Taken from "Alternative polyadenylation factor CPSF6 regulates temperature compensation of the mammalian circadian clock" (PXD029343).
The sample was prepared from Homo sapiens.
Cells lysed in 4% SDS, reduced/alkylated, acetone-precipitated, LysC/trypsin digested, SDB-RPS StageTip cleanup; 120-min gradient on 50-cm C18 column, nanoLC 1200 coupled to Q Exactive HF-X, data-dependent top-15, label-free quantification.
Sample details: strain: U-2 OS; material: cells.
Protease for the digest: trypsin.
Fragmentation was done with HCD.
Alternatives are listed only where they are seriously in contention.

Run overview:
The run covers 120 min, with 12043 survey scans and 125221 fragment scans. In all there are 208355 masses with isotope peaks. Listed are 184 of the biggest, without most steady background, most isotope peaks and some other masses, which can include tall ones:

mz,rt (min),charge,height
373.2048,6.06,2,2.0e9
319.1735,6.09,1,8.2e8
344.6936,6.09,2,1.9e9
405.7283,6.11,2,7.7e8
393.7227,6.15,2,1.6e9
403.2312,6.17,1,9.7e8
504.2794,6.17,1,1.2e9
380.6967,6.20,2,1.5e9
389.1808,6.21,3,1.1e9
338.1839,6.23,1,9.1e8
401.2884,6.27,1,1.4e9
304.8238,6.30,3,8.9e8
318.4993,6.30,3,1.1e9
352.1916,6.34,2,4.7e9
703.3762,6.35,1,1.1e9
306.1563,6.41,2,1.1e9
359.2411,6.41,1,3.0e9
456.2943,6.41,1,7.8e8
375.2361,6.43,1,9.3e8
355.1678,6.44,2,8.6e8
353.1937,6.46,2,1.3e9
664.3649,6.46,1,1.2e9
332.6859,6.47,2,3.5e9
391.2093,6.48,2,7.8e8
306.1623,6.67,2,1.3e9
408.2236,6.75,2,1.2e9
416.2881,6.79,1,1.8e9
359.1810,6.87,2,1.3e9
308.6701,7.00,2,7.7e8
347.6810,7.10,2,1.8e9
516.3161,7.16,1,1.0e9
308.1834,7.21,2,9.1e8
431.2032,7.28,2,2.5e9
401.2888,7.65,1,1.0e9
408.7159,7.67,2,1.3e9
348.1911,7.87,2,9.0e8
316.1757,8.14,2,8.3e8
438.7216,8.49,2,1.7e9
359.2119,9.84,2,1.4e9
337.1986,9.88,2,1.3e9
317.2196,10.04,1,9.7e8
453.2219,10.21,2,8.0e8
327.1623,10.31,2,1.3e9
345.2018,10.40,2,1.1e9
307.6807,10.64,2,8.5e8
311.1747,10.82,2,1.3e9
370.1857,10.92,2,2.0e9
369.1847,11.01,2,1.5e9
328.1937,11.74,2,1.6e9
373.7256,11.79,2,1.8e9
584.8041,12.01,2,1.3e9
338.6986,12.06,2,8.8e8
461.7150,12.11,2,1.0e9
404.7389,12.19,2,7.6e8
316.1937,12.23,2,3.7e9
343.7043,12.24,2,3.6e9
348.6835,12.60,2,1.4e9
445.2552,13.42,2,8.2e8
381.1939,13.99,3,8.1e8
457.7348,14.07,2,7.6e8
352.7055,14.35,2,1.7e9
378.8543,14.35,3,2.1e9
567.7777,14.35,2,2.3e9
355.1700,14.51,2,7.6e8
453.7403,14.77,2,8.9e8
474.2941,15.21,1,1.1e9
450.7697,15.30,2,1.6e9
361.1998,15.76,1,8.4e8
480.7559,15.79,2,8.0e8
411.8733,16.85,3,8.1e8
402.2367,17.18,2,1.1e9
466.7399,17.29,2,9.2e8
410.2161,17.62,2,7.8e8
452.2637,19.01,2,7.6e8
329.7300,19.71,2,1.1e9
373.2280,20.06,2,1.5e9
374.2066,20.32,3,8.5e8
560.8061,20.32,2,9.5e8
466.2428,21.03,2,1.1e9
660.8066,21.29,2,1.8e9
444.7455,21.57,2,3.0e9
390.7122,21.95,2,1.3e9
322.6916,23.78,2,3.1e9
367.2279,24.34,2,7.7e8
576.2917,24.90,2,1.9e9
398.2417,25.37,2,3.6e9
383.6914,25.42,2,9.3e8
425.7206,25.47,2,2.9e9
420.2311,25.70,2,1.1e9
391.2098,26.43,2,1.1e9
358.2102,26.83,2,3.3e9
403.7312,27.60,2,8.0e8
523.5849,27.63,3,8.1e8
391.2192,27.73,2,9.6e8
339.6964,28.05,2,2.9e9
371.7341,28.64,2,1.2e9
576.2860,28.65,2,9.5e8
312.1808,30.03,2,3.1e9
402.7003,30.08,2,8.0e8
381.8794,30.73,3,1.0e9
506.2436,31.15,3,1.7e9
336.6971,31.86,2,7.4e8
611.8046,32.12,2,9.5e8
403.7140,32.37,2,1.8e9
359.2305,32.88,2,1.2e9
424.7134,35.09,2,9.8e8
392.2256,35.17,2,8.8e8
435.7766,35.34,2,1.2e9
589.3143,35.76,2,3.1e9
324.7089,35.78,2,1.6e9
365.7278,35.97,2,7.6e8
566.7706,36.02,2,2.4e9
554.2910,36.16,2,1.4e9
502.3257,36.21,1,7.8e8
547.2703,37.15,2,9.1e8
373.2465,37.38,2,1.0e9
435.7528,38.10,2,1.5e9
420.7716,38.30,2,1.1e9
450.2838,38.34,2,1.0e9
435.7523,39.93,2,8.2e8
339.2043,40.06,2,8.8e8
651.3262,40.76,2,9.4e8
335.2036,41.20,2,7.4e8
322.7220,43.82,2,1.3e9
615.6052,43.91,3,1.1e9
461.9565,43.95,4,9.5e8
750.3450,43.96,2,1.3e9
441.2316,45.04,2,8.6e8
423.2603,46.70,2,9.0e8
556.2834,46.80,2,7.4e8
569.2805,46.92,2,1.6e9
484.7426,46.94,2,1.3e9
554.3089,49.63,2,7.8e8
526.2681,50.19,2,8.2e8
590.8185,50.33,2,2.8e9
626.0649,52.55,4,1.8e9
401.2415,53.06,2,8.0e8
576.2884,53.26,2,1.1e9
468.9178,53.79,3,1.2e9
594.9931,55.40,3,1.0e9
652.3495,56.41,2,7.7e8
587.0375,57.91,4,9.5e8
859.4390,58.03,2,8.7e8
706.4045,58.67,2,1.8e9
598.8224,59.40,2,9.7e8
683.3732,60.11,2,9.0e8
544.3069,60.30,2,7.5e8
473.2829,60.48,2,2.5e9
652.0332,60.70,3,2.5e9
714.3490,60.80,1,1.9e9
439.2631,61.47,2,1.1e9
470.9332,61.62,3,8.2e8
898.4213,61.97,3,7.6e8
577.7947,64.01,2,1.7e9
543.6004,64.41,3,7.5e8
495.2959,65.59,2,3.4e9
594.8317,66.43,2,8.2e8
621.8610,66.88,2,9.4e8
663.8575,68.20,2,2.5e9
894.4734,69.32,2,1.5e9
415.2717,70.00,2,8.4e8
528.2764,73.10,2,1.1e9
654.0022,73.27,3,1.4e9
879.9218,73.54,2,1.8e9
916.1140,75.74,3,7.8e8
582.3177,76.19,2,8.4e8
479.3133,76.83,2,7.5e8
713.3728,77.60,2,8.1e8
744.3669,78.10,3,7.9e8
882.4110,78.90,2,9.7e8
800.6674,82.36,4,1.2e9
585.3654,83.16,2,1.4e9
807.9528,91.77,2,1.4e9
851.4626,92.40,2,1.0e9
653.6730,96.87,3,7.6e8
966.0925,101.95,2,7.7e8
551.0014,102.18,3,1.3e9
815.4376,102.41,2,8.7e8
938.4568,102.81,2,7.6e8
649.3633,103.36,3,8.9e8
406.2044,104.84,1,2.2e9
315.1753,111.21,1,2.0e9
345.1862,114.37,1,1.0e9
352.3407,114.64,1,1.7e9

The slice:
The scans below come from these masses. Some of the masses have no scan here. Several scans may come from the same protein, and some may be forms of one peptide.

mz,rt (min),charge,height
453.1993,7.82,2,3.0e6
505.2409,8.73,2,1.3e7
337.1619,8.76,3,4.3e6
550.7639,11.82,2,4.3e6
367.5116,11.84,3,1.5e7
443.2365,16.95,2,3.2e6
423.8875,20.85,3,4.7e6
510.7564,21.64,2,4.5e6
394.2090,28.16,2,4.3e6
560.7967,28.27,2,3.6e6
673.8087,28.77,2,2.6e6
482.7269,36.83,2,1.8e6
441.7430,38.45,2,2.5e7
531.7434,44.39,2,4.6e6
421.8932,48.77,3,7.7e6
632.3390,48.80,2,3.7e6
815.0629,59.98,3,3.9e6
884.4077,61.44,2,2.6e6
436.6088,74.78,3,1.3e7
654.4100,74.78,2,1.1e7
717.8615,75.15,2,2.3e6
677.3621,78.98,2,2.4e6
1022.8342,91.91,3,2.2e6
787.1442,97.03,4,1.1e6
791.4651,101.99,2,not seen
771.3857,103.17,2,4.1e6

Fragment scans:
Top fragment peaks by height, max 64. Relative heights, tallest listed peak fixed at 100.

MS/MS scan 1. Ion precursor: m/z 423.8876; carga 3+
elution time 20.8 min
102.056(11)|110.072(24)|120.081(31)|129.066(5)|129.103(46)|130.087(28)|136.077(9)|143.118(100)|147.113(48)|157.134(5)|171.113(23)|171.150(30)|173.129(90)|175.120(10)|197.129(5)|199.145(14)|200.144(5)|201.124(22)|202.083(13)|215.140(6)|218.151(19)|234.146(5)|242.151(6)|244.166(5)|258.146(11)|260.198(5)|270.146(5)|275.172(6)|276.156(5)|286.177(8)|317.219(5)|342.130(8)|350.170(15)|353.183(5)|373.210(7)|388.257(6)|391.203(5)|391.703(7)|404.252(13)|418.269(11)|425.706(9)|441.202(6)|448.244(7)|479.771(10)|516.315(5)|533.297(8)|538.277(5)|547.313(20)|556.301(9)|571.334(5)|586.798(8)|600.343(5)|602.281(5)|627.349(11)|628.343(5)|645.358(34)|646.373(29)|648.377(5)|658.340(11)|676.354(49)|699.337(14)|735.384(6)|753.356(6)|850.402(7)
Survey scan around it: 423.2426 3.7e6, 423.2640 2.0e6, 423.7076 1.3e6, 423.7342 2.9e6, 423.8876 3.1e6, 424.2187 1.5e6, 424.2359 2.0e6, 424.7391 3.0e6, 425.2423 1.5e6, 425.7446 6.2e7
Matched peaks: -
ID: unknown

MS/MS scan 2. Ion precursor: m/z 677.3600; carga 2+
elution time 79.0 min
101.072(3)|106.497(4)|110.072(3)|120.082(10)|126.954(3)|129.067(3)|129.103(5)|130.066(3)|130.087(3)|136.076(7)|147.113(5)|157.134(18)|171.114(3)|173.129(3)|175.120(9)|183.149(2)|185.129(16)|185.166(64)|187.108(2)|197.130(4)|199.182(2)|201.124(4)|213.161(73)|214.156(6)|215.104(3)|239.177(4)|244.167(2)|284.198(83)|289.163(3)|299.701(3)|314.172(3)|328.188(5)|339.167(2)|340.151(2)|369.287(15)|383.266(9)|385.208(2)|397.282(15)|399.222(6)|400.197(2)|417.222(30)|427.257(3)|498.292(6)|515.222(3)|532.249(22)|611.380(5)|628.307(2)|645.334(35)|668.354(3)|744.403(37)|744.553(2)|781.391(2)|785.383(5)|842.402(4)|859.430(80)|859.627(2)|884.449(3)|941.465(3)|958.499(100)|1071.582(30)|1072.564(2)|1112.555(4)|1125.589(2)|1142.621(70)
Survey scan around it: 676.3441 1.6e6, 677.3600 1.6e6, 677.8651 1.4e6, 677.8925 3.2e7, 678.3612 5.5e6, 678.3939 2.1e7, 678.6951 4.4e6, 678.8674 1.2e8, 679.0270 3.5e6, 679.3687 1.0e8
Matched peaks:
147.11,y1
785.38,y6
884.45,y7
1112.56,y9
129.10,y1-H2O
130.09,y1-NH3
339.17,b3-H2O
340.15,b3-NH3
101.07,a1
214.16,a2
668.35,prec-H2O 2+
120.08,immonium F
136.08,immonium Y
ID: QIDLVDNYFVK (probable)
Probably mixed in: LVAIVDVIDQNR, charge 2, m/z 677.89; its peaks: y1 175.12, b2 213.16, b3 284.20, y2 289.16, b4 397.28, y3 417.22, y4 532.25, b6 611.38, y5 645.33, y6 744.40, y7 859.43, y8 958.50, y9 1071.58, y10 1142.62

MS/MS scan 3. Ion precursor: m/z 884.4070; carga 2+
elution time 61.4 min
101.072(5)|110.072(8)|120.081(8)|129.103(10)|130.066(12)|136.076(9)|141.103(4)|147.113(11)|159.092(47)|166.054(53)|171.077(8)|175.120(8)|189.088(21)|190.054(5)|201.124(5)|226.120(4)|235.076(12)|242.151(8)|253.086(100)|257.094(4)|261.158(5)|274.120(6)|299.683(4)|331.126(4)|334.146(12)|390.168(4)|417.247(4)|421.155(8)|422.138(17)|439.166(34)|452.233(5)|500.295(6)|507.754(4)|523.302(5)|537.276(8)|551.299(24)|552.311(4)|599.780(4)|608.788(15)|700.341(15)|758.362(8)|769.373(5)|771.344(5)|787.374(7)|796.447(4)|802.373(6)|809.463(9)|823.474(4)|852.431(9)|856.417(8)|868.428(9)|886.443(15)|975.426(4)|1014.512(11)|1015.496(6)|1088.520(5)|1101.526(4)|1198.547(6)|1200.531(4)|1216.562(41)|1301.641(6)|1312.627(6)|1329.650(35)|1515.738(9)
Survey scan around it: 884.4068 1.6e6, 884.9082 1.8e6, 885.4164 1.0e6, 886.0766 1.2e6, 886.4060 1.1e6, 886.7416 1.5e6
Matched peaks:
166.05,y1
253.09,y2
439.17,y3
242.15,b2
537.28,b5
700.34,b6
787.37,b7
886.44,b8
1014.51,b9
507.75,b9 2+
1101.53,b10
1216.56,b11
608.79,b11 2+
1329.65,b12
1515.74,b13
758.36,b13 2+
189.09,y2-CH4SO
235.08,y2-H2O
421.16,y3-H2O
769.37,b7-H2O
868.43,b8-H2O
1198.55,b11-H2O
599.78,b11-H2O 2+
1312.63,b12-NH3
274.12,internal WS
331.13,internal QSD
101.07,immonium Q
110.07,immonium H
136.08,immonium Y
159.09,immonium W
ID: LQGTHYSVQSDIWSM(ox) (secure)

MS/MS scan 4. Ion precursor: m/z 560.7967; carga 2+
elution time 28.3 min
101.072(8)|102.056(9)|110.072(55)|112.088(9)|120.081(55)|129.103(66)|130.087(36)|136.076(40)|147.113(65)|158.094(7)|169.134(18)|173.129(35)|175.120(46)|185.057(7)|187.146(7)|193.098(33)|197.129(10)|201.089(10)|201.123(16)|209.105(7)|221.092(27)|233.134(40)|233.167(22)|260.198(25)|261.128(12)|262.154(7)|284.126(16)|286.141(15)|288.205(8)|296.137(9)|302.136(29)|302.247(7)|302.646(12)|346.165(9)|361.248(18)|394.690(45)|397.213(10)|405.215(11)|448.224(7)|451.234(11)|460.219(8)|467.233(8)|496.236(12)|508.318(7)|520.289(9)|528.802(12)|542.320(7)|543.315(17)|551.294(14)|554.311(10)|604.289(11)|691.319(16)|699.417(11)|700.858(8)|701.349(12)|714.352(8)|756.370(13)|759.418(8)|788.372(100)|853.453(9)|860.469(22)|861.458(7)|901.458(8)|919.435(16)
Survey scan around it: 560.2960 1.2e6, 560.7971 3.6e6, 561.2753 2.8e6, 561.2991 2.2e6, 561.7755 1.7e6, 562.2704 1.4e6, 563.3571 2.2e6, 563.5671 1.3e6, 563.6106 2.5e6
Matched peaks:
147.11,y1
260.20,y2
508.32,y4
759.42,y6
860.47,y7
261.13,b2
129.10,y1-H2O
130.09,y1-NH3
197.13,b2-CH4SO
233.13,a2
110.07,immonium H
120.08,immonium F
ID: M(ox)LTNHTFIK (secure)
Probably mixed in: GYLPSHYER, charge 2, m/z 561.27; its peaks: y1 175.12, b2 221.09, y4 604.29, y5 691.32, y6 788.37, y7 901.46

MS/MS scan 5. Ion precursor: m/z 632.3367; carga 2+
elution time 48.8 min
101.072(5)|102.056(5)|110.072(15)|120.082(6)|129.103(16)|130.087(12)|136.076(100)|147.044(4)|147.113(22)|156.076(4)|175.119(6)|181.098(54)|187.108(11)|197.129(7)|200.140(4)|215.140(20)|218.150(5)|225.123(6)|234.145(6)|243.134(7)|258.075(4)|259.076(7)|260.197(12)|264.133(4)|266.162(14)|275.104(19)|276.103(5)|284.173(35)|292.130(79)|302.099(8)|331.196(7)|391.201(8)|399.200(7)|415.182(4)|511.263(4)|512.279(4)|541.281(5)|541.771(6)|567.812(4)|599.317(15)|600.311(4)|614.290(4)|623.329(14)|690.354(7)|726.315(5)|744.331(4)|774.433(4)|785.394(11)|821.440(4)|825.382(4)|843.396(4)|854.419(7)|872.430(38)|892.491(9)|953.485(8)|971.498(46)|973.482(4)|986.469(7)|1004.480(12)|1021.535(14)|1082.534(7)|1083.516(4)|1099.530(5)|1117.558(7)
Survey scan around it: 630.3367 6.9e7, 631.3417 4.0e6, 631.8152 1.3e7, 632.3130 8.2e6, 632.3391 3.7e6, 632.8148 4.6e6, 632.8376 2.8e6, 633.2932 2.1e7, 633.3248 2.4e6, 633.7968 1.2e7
Matched peaks:
147.11,y1
260.20,y2
892.49,y7
1021.54,y8
567.81,y9 2+
243.13,b2
1117.56,b9
129.10,y1-H2O
130.09,y1-NH3
225.12,b2-H2O
986.47,b8-H2O
102.06,a1
215.14,a2
623.33,prec-H2O 2+
120.08,immonium F
ID: ELEAFREELK (probable)

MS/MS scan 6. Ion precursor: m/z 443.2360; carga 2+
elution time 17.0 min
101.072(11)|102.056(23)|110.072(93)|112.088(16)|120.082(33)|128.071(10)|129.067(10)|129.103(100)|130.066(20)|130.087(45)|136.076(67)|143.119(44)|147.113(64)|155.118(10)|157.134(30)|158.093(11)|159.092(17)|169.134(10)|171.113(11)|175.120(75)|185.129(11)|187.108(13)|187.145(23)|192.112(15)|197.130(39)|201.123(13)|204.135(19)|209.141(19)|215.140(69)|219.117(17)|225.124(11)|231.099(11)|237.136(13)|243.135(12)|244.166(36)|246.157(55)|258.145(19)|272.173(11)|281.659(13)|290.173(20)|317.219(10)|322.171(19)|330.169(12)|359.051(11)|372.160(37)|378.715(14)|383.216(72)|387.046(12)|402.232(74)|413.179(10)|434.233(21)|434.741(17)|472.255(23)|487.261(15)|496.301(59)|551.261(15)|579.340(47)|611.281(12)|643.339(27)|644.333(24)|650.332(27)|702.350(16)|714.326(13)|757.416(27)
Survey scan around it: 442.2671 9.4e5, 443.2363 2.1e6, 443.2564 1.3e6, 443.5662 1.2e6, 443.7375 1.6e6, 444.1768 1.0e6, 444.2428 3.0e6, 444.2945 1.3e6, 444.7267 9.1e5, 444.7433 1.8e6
Matched peaks:
175.12,y1
246.16,y2
383.22,y3
496.30,y4
643.34,y5
322.17,y5 2+
378.72,y6 2+
243.14,b2
158.09,y1-NH3
579.34,y5-CH4SO
290.17,y5-CH4SO 2+
225.12,b2-H2O
372.16,b3-H2O
102.06,a1
215.14,a2
434.23,prec-H2O 2+
110.07,immonium H
112.09,immonium R-NH3
ID: ELM(ox)LHAR (secure)

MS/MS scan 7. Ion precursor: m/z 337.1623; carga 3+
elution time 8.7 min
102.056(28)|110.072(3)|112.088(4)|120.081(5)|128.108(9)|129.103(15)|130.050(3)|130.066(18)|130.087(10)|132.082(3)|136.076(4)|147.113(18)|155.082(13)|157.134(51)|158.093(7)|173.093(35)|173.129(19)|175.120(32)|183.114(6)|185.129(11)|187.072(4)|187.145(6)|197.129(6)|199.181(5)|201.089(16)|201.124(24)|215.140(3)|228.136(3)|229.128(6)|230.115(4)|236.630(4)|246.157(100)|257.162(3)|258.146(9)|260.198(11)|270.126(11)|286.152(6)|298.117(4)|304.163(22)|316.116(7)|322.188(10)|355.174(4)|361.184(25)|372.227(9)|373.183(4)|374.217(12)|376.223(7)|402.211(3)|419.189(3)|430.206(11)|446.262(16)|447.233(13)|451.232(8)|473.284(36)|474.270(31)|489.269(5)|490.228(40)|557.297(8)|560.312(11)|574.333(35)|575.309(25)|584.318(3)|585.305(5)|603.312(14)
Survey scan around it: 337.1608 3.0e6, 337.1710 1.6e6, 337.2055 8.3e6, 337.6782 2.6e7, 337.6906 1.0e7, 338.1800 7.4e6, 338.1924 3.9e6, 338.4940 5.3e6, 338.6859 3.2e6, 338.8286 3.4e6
Matched peaks:
175.12,y1
322.19,y2
451.23,y3
286.15,b2
373.18,b3
430.21,b4
158.09,y1-NH3
355.17,b3-H2O
402.21,a4
102.06,immonium E
112.09,immonium R-NH3
120.08,immonium F
ID: RESGEEFR (probable)

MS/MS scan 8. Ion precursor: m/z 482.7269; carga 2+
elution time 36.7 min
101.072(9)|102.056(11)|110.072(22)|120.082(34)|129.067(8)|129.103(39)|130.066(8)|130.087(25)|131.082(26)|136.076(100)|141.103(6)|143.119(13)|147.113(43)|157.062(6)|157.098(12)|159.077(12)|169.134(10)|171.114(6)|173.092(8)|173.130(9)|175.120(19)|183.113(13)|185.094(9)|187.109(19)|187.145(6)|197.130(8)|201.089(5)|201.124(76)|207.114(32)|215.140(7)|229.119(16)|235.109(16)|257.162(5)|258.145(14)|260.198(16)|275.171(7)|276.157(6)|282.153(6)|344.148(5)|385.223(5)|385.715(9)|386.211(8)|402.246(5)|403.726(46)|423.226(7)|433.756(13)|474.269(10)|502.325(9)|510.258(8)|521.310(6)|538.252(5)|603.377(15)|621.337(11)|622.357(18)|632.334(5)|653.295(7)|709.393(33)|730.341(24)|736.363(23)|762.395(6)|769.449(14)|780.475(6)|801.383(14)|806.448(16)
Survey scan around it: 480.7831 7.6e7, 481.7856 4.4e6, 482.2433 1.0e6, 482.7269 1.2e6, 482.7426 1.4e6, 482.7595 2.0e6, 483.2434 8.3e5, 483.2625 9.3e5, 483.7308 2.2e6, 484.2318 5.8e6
Matched peaks:
147.11,y1
276.16,y2
423.23,y3
510.26,y4
730.34,y6
801.38,y7
235.11,b2
129.10,y1-H2O
130.09,y1-NH3
258.15,y2-H2O
207.11,a2
102.06,immonium E
120.08,immonium F
136.08,immonium Y
ID: YAGYSFEK (secure)
Probably mixed in: DLDFAQQK, charge 2, m/z 482.74; its peaks: b2 229.12, y2 275.17, b3 344.15, y4 474.27, y5 621.34, y6 736.36

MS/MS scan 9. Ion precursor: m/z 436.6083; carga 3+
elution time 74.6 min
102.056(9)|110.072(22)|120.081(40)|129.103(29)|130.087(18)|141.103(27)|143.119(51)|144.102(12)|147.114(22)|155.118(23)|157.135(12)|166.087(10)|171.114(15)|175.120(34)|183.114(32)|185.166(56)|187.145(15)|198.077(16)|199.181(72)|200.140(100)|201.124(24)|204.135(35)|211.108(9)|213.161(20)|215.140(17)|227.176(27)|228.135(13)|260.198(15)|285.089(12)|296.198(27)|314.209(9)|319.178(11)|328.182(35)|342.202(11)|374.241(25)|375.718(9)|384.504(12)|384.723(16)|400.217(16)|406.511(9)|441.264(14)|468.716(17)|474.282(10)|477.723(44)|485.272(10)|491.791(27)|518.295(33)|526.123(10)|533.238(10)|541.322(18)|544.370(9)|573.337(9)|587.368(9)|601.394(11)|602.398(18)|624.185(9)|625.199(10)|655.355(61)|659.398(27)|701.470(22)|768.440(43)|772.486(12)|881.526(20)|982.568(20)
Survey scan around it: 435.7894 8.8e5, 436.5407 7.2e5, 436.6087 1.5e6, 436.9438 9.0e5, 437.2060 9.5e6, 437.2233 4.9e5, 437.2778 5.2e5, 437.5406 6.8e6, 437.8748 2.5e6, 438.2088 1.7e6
Matched peaks:
175.12,y1
518.30,y4
655.36,y5
328.18,y5 2+
768.44,y6
384.72,y6 2+
881.53,y7
441.26,y7 2+
982.57,y8
491.79,y8 2+
541.32,y9 2+
227.18,b2
400.22,y3-NH3
319.18,y5-H2O 2+
375.72,y6-H2O 2+
199.18,a2
296.20,internal LVT-H2O
314.21,internal LVT
102.06,immonium E
110.07,immonium H
ID: ILVTLLHTLER (secure)

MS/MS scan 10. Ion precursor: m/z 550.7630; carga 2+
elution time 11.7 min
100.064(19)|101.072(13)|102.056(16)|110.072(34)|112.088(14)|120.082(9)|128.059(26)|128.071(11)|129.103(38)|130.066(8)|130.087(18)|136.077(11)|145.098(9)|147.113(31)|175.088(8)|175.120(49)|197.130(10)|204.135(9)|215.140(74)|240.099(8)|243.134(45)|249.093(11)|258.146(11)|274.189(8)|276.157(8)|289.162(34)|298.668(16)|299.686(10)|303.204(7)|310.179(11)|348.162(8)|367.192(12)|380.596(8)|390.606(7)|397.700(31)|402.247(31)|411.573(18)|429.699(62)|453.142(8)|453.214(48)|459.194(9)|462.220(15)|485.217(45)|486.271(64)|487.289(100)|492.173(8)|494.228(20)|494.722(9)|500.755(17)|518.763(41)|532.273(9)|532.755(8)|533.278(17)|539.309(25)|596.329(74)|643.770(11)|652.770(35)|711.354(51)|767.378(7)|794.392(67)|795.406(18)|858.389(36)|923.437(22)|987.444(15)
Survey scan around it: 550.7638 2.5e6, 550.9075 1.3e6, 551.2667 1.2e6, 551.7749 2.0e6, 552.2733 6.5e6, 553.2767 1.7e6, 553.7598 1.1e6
Matched peaks:
175.12,y1
289.16,y2
402.25,y3
539.31,y4
596.33,y5
298.67,y5 2+
711.35,y6
858.39,y7
429.70,y7 2+
987.44,y8
494.23,y8 2+
243.13,b2
794.39,y7-CH4SO
397.70,y7-CH4SO 2+
923.44,y8-CH4SO
462.22,y8-CH4SO 2+
485.22,y8-H2O 2+
215.14,a2
518.76,prec-CH4SO 2+
102.06,immonium E
110.07,immonium H
112.09,immonium R-NH3
ID: LEM(ox)DGHLNR (secure)

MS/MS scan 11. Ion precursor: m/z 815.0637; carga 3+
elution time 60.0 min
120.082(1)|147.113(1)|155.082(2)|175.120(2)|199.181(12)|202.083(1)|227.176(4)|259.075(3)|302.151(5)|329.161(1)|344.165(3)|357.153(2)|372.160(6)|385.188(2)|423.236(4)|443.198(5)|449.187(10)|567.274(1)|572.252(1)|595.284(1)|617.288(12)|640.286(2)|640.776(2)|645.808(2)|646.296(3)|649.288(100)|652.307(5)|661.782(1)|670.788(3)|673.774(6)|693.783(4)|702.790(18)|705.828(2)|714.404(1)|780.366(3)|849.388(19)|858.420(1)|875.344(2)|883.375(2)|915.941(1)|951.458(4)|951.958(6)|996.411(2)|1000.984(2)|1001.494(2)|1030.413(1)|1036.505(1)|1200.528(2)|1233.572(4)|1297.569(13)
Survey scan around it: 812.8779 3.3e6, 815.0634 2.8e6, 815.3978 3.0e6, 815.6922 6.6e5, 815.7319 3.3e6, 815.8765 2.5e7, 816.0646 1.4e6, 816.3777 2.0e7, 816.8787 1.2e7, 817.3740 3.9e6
Matched peaks:
147.11,y1
714.40,y6
858.42,y14 2+
915.94,y15 2+
951.46,y16 2+
1000.98,y17 2+
1036.51,y18 2+
259.08,b2
372.16,b3
443.20,b4
595.28,b6-H2O
344.17,a3
951.96,y16 2+ isotope
1001.49,y17 2+ isotope
ID: (pyro)-QM(ox)IAVADENQNHHLEPEEVLK (probable)

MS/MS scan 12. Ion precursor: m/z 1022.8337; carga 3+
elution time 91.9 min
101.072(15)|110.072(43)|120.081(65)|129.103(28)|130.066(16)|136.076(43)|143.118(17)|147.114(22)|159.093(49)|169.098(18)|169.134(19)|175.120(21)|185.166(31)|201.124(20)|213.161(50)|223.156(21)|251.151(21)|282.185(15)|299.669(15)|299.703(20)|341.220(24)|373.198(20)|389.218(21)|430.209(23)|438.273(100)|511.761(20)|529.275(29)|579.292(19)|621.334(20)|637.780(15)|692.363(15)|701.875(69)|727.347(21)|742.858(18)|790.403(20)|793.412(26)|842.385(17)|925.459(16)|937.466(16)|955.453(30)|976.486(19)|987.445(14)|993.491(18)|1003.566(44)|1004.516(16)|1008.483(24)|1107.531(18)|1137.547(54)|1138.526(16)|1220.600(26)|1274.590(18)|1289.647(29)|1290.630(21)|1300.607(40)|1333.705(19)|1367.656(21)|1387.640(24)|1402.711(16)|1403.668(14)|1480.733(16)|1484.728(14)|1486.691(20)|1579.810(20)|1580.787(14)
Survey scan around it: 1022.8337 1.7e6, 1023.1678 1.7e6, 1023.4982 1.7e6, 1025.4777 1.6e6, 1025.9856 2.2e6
Matched peaks:
147.11,y1
341.22,y3
438.27,y4
925.46,y9
511.76,y10 2+
1137.55,y11
1300.61,y12
1486.69,y13
201.12,b2
993.49,b9
1480.73,b13
1579.81,b14
790.40,b14 2+
129.10,y1-H2O
621.33,y6-NH3
692.36,y7-NH3
1004.52,y10-H2O
282.19,b3-H2O
976.49,b9-NH3
101.07,immonium Q
110.07,immonium H
136.08,immonium Y
159.09,immonium W
ID: ISVDEALQHPYINVWYDPSEAEAPPPK with an M+1 precursor (favoured); alternatively ISVDEALQHPYIN(deam)VWYDPSEAEAPPPK (outside chance)

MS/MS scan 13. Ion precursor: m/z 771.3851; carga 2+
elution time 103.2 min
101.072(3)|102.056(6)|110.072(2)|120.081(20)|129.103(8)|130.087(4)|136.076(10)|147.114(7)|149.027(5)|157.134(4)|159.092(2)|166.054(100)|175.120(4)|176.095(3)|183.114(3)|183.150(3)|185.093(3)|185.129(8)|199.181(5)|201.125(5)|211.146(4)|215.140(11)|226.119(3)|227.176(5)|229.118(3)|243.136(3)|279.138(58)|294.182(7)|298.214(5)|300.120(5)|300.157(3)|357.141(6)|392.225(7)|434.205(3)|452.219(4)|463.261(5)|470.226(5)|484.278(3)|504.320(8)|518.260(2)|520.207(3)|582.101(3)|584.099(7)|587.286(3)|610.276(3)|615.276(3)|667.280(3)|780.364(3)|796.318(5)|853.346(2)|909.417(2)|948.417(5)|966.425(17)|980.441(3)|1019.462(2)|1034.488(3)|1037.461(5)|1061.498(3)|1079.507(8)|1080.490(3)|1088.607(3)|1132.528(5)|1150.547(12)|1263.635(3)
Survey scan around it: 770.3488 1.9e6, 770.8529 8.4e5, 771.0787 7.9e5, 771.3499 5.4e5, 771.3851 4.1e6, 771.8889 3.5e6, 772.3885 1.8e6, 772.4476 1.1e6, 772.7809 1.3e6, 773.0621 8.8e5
Matched peaks:
166.05,y1
279.14,y2
392.23,y3
463.26,y4
470.23,b5
780.36,b7
966.43,b9
1079.51,b10
1150.55,b11
1263.64,b12
215.14,y2-CH4SO
452.22,b5-H2O
615.28,b6-H2O
948.42,b9-H2O
1061.50,b10-H2O
1132.53,b11-H2O
157.13,internal IA-CO
185.09,internal PS
185.13,internal IA
199.18,internal LL-CO
227.18,internal LL
243.14,internal EI
298.21,internal IAL
300.12,internal PSD
300.16,internal GEI
357.14,internal GPSD
667.28,internal PSDYFG
102.06,immonium E
120.08,immonium F
136.08,immonium Y
ID: LGPSDYFGEIALLM(ox) (secure)

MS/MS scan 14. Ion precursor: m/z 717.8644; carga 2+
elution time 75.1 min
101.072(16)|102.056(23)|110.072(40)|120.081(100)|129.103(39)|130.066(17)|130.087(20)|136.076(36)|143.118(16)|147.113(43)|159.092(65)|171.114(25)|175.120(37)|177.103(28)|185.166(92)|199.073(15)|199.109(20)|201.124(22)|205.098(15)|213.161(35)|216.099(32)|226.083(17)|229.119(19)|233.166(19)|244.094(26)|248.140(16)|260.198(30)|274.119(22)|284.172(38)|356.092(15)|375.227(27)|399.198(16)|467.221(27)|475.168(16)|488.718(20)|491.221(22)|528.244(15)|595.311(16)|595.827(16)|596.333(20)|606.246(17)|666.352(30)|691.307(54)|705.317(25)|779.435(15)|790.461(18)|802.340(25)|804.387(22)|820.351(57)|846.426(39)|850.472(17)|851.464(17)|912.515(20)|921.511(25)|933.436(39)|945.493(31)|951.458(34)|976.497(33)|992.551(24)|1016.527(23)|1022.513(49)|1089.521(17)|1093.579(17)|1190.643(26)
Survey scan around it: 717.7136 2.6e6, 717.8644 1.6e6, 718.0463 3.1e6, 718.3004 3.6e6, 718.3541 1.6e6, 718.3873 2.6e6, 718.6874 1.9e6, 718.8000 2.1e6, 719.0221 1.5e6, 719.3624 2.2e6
Matched peaks:
175.12,y1
790.46,y6
976.50,y8
274.12,b2
912.52,y8-CH4SO
102.06,immonium E
159.09,immonium W
ID: WSNAGELM(ox)ELIR (probable)
Probably mixed in: VIEVSHWGNIAVEENVDLK, charge 3, m/z 717.71; its peaks: y1 147.11, b2 213.16, y2 260.20, y3 375.23, y7 846.43, y8 945.49, y9 1016.53

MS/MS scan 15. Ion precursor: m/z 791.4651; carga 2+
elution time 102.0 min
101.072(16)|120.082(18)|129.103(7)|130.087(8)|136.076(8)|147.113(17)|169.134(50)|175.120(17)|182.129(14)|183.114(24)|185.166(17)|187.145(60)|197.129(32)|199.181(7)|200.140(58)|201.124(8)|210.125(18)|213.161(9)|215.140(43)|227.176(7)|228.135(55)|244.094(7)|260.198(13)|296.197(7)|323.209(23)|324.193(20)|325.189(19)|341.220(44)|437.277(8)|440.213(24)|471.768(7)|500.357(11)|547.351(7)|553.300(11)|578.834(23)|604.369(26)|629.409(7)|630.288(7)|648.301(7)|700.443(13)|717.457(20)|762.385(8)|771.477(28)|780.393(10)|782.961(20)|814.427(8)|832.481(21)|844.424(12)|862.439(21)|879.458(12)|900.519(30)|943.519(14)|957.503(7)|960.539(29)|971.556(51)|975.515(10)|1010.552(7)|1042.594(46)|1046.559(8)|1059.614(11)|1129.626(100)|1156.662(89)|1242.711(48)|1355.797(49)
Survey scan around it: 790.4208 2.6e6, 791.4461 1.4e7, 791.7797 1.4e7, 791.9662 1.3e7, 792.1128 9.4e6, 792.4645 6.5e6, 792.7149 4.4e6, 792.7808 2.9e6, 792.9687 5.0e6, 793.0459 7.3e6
Matched peaks:
147.11,y1
260.20,y2
547.35,y5
604.37,y6
717.46,y7
832.48,y8
960.54,y9
1059.61,y10
1156.66,y11
578.83,y11 2+
129.10,y1-H2O
130.09,y1-NH3
943.52,y9-NH3
471.77,y9-H2O 2+
782.96,prec-NH3 2+
296.20,internal VPV
325.19,internal PVQ
440.21,internal PVQD
553.30,internal PVQDL
101.07,immonium Q
ID: ALAAVPVQDLGSTVIK (secure)

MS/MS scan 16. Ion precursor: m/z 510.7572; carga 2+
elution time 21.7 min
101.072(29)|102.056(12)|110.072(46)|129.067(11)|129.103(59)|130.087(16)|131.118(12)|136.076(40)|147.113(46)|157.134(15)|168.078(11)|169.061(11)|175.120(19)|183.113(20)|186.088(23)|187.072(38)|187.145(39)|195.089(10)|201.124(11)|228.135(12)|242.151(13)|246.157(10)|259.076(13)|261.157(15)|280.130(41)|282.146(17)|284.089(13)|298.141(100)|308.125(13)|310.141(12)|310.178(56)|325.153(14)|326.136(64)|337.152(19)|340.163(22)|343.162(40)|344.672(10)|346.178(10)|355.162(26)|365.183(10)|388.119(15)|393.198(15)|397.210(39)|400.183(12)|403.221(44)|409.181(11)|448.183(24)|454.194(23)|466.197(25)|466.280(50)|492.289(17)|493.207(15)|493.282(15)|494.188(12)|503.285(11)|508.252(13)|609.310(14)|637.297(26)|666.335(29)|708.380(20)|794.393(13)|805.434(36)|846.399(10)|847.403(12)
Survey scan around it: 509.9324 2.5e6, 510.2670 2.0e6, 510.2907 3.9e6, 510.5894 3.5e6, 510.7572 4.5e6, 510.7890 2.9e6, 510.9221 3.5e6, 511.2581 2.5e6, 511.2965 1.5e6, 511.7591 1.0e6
Matched peaks:
147.11,y1
261.16,y2
503.29,y4
129.10,y1-H2O
130.09,y1-NH3
259.08,b2-NH3
388.12,b3-NH3
101.07,a1
102.06,immonium E
ID: QM(ox)ELLENK (probable)

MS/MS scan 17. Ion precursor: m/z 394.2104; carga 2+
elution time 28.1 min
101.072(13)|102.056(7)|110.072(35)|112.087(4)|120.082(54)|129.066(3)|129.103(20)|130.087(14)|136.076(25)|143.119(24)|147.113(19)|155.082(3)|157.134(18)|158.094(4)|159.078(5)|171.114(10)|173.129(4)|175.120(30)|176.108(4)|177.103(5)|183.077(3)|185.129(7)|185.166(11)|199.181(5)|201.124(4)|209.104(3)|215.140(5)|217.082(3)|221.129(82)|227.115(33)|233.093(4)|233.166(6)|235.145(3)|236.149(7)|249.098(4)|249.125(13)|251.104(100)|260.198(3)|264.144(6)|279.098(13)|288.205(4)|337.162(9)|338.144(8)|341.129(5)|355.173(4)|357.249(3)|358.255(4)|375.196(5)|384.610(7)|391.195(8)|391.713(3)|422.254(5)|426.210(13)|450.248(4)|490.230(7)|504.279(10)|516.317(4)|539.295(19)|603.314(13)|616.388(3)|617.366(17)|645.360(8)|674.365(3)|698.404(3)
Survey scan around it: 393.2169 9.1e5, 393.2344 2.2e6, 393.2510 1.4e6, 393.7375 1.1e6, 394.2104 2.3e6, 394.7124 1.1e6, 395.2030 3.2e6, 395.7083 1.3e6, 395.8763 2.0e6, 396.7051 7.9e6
Matched peaks:
227.12,y2
355.17,y3
426.21,y4
539.30,y5
249.13,b2
209.10,y2-H2O
337.16,y3-H2O
338.14,y3-NH3
221.13,a2
450.25,internal LAQH
101.07,immonium Q
110.07,immonium H
120.08,immonium F
ID: TFLAQHA (favoured)

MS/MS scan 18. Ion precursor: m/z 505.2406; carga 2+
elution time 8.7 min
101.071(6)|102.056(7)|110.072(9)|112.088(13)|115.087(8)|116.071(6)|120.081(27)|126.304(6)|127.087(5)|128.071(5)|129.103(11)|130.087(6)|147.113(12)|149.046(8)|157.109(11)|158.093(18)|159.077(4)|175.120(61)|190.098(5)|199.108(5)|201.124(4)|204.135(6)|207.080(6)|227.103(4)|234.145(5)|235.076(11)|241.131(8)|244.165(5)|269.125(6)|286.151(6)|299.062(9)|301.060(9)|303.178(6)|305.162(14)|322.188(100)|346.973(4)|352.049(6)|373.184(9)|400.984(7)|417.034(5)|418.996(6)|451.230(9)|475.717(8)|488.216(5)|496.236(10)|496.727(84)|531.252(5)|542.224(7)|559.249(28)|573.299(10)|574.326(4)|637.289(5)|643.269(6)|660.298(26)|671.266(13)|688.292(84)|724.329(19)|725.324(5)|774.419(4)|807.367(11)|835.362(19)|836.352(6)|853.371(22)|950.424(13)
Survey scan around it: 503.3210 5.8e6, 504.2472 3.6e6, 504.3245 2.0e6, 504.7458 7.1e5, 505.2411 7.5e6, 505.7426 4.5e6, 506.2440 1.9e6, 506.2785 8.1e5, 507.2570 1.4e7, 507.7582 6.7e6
The same neutral mass as scan 7, in a different charge state and at about the same time. The peaks in common include that scan's b2, b3, y1, y2 and y3.
Matched peaks:
175.12,y1
322.19,y2
451.23,y3
724.33,y6
853.37,y7
286.15,b2
373.18,b3
559.25,b5
688.29,b6
835.36,b7
157.11,y1-H2O
158.09,y1-NH3
305.16,y2-NH3
836.35,y7-NH3
269.13,b2-NH3
542.22,b5-NH3
671.27,b6-NH3
531.25,a5
660.30,a6
807.37,a7
496.24,prec-H2O 2+
496.73,prec-NH3 2+
102.06,immonium E
112.09,immonium R-NH3
120.08,immonium F
ID: RESGEEFR (secure)

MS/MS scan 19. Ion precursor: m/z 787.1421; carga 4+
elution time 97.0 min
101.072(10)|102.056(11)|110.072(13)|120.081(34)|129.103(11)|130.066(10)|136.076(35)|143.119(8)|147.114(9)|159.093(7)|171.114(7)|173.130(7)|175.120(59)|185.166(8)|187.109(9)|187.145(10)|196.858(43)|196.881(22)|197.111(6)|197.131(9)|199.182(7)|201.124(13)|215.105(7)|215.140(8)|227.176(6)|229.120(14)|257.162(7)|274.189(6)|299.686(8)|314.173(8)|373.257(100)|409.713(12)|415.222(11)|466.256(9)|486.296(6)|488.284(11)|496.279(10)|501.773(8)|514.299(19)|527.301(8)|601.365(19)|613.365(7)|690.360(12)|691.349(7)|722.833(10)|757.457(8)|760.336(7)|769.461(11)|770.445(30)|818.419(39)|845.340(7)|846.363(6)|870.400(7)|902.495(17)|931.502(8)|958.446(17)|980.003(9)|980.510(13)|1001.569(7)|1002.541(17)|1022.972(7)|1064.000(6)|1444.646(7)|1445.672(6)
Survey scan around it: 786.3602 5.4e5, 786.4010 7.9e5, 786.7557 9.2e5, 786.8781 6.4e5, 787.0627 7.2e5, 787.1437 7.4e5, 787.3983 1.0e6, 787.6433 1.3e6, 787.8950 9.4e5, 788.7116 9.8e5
Matched peaks:
175.12,y1
870.40,y7
1444.65,y12
722.83,y12 2+
958.45,y16 2+
1022.97,y17 2+
527.30,b5
690.36,b6
818.42,b7
409.71,b7 2+
931.50,b8
466.26,b8 2+
1002.54,b9
501.77,b9 2+
1064.00,y18-NH3 2+
314.17,internal LEA
101.07,immonium Q
102.06,immonium E
110.07,immonium H
136.08,immonium Y
ID: RLEAGYQIAVETEQIGQEM(ox)LENLSHDR (probable)

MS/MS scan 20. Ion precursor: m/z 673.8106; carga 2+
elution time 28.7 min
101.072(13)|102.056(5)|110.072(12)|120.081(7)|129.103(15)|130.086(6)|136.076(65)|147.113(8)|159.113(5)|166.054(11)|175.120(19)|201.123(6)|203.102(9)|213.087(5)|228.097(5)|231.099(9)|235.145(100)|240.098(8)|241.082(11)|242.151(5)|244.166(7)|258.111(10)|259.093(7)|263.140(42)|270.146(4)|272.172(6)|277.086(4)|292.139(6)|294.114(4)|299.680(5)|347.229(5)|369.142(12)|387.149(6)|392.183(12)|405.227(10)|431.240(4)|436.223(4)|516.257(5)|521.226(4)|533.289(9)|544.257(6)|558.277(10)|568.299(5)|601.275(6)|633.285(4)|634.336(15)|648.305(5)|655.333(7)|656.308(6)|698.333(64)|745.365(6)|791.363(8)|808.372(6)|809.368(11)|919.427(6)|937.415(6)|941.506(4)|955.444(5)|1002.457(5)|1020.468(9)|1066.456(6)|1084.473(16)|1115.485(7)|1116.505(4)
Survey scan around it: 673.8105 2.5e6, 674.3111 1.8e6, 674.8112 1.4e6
Matched peaks:
166.05,y1
294.11,y2
544.26,y4
601.28,y5
698.33,y6
955.44,y8
1084.47,y9
263.14,b2
392.18,b3
521.23,b4
277.09,y2-NH3
634.34,y6-CH4SO
809.37,y7-NH3
937.42,y8-H2O
1066.46,y9-H2O
235.15,a2
231.10,internal EE-CO
240.10,internal EQ-H2O
241.08,internal EE-H2O
242.15,internal LQ
258.11,internal EQ
259.09,internal EE
292.14,internal PGH
405.23,internal PGHL
533.29,internal PGHLQ
101.07,immonium Q
102.06,immonium E
110.07,immonium H
136.08,immonium Y
ID: YVEEQPGHLQM(ox) (secure)

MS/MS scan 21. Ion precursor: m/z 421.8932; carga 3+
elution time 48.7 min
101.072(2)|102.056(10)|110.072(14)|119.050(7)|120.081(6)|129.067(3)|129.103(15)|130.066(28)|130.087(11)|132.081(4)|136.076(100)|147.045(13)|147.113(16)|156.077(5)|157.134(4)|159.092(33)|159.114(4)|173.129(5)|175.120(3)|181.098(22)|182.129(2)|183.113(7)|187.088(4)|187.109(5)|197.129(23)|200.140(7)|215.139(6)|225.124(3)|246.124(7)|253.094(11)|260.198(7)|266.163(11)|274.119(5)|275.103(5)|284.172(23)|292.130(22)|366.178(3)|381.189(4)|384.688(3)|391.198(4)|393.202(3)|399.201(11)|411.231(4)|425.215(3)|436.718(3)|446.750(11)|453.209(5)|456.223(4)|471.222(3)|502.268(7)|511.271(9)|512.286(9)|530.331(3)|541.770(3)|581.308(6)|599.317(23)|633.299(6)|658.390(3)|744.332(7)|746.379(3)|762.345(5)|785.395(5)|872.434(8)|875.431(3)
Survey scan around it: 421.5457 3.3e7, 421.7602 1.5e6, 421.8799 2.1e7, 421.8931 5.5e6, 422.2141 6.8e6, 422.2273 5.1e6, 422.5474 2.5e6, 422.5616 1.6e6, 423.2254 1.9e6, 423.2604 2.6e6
Matched peaks:
147.11,y1
260.20,y2
411.23,y6 2+
446.75,y7 2+
511.27,y8 2+
746.38,b6
875.43,b7
129.10,y1-H2O
130.09,y1-NH3
502.27,y8-H2O 2+
225.12,b2-H2O
102.06,a1
215.14,a2
120.08,immonium F
ID: ELEAFREELK (secure)

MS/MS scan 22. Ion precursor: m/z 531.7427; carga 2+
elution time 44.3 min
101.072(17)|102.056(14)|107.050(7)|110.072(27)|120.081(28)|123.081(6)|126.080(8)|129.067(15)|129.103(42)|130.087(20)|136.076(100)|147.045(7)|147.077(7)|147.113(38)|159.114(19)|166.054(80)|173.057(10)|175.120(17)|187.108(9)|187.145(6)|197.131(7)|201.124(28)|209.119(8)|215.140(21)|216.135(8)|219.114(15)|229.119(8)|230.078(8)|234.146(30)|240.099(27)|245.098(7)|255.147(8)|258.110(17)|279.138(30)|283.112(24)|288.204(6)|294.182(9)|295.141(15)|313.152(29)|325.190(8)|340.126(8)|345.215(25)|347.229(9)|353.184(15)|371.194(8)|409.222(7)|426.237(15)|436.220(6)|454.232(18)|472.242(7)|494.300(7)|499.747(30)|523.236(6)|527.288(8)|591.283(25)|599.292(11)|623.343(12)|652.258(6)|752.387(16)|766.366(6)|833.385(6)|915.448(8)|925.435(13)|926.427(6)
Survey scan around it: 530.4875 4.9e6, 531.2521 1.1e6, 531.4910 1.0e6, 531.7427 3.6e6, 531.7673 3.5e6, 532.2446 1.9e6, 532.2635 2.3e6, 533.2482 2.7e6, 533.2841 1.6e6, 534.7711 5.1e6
Matched peaks:
147.11,y1
234.15,y2
347.23,y3
494.30,y4
623.34,y5
752.39,y6
915.45,y7
129.10,y1-H2O
130.09,y1-NH3
216.14,y2-H2O
283.11,a2
499.75,prec-CH4SO 2+
523.24,prec-NH3 2+
102.06,immonium E
120.08,immonium F
136.08,immonium Y
ID: M(ox)YEEFLSK (probable)

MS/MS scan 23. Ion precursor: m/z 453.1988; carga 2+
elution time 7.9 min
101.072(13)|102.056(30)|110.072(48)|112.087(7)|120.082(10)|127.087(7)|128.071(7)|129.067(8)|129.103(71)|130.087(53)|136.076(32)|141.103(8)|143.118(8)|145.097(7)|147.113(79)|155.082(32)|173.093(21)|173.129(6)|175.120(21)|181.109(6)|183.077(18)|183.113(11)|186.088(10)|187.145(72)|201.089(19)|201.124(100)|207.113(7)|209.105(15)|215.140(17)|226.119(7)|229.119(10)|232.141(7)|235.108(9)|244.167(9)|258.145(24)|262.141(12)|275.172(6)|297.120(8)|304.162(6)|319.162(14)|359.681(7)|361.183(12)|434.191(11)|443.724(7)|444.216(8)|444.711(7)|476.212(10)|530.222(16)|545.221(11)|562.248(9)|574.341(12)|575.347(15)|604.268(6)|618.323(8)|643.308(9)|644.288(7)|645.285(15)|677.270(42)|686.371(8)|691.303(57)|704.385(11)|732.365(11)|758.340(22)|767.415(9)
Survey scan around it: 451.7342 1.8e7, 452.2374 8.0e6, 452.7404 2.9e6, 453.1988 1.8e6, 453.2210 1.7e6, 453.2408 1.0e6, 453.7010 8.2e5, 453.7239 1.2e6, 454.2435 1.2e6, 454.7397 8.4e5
Matched peaks:
147.11,y1
262.14,y2
319.16,y3
434.19,y4
562.25,y5
677.27,y6
229.12,b2
129.10,y1-H2O
130.09,y1-NH3
545.22,y5-NH3
201.12,a2
101.07,immonium Q
ID: DLDQDGDK (secure)

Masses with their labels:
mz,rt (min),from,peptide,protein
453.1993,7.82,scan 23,DLDQDGDK,SDF4
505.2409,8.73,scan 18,RESGEEFR,LRPAP1
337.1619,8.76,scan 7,RESGEEFR,LRPAP1
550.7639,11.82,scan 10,LEM(ox)DGHLNR,SDF4
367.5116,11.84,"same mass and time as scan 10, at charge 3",LEM(ox)DGHLNR,SDF4
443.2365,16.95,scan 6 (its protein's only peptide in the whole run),ELM(ox)LHAR,ATRAID (rests on one peptide)
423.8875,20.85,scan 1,unknown,-
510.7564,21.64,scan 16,QM(ox)ELLENK,HTATIP2
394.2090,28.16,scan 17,TFLAQHA (uncertain),"ENY2, if the peptide is right"
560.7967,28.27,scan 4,M(ox)LTNHTFIK,MAP2K2
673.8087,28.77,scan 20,YVEEQPGHLQM(ox),APOOL
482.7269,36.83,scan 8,YAGYSFEK,MAPK8 (or a close relative)
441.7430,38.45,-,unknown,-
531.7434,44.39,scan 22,M(ox)YEEFLSK,PRKAR1A (or a close relative)
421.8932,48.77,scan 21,ELEAFREELK,LRPAP1
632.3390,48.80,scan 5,ELEAFREELK,LRPAP1
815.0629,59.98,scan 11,(pyro)-QM(ox)IAVADENQNHHLEPEEVLK,SDF4
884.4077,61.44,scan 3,LQGTHYSVQSDIWSM(ox),MAP2K2 (or a close relative)
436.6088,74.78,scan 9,ILVTLLHTLER,ACAT2
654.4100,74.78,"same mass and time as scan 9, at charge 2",ILVTLLHTLER,ACAT2
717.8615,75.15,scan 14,WSNAGELM(ox)ELIR,EIF2B2
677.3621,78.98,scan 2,QIDLVDNYFVK,TRIM33
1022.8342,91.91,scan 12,ISVDEALQHPYINVWYDPSEAEAPPPK with an M+1 precursor (uncertain),MAPK8 (or a close relative)
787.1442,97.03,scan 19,RLEAGYQIAVETEQIGQEM(ox)LENLSHDR,VTI1A
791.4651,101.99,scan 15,ALAAVPVQDLGSTVIK,ACAT2
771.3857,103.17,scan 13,LGPSDYFGEIALLM(ox),PRKAR1A

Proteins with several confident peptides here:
- Scans 3 and 4: 2 peptides of Dual specificity mitogen-activated protein kinase kinase 2 (MAP2K2, P36507). These scans cover residues 239-253 and 362-370 of its 400 residues. 1 of the peptides could also come from a close relative.
- Scans 5, 7, 18 and 21: 2 peptides of Alpha-2-macroglobulin receptor-associated protein (LRPAP1, P30533). These scans cover residues 48-55 and 273-282 of its 357 residues.
- Scans 8 and 12: 2 peptides of Isoform 3 of Mitogen-activated protein kinase 8 (MAPK8, P45983-3). These scans cover residues 266-273 and 310-336 of its 384 residues. Each could also come from a close relative.
- Scans 9 and 15: 2 peptides of Acetyl-CoA acetyltransferase, cytosolic (ACAT2, Q9BWD1). These scans cover residues 24-39 and 362-372 of its 397 residues.
- Scans 10, 11 and 23: 3 peptides of 45 kDa calcium-binding protein (SDF4, Q9BRK5). These scans cover residues 67-75, 244-251 and 321-341 of its 362 residues.
- Scans 13 and 22: 2 peptides of cAMP-dependent protein kinase type I-alpha regulatory subunit (PRKAR1A, P10644). These scans cover residues 245-252 and 318-331 of its 381 residues. 1 of the peptides could also come from a close relative.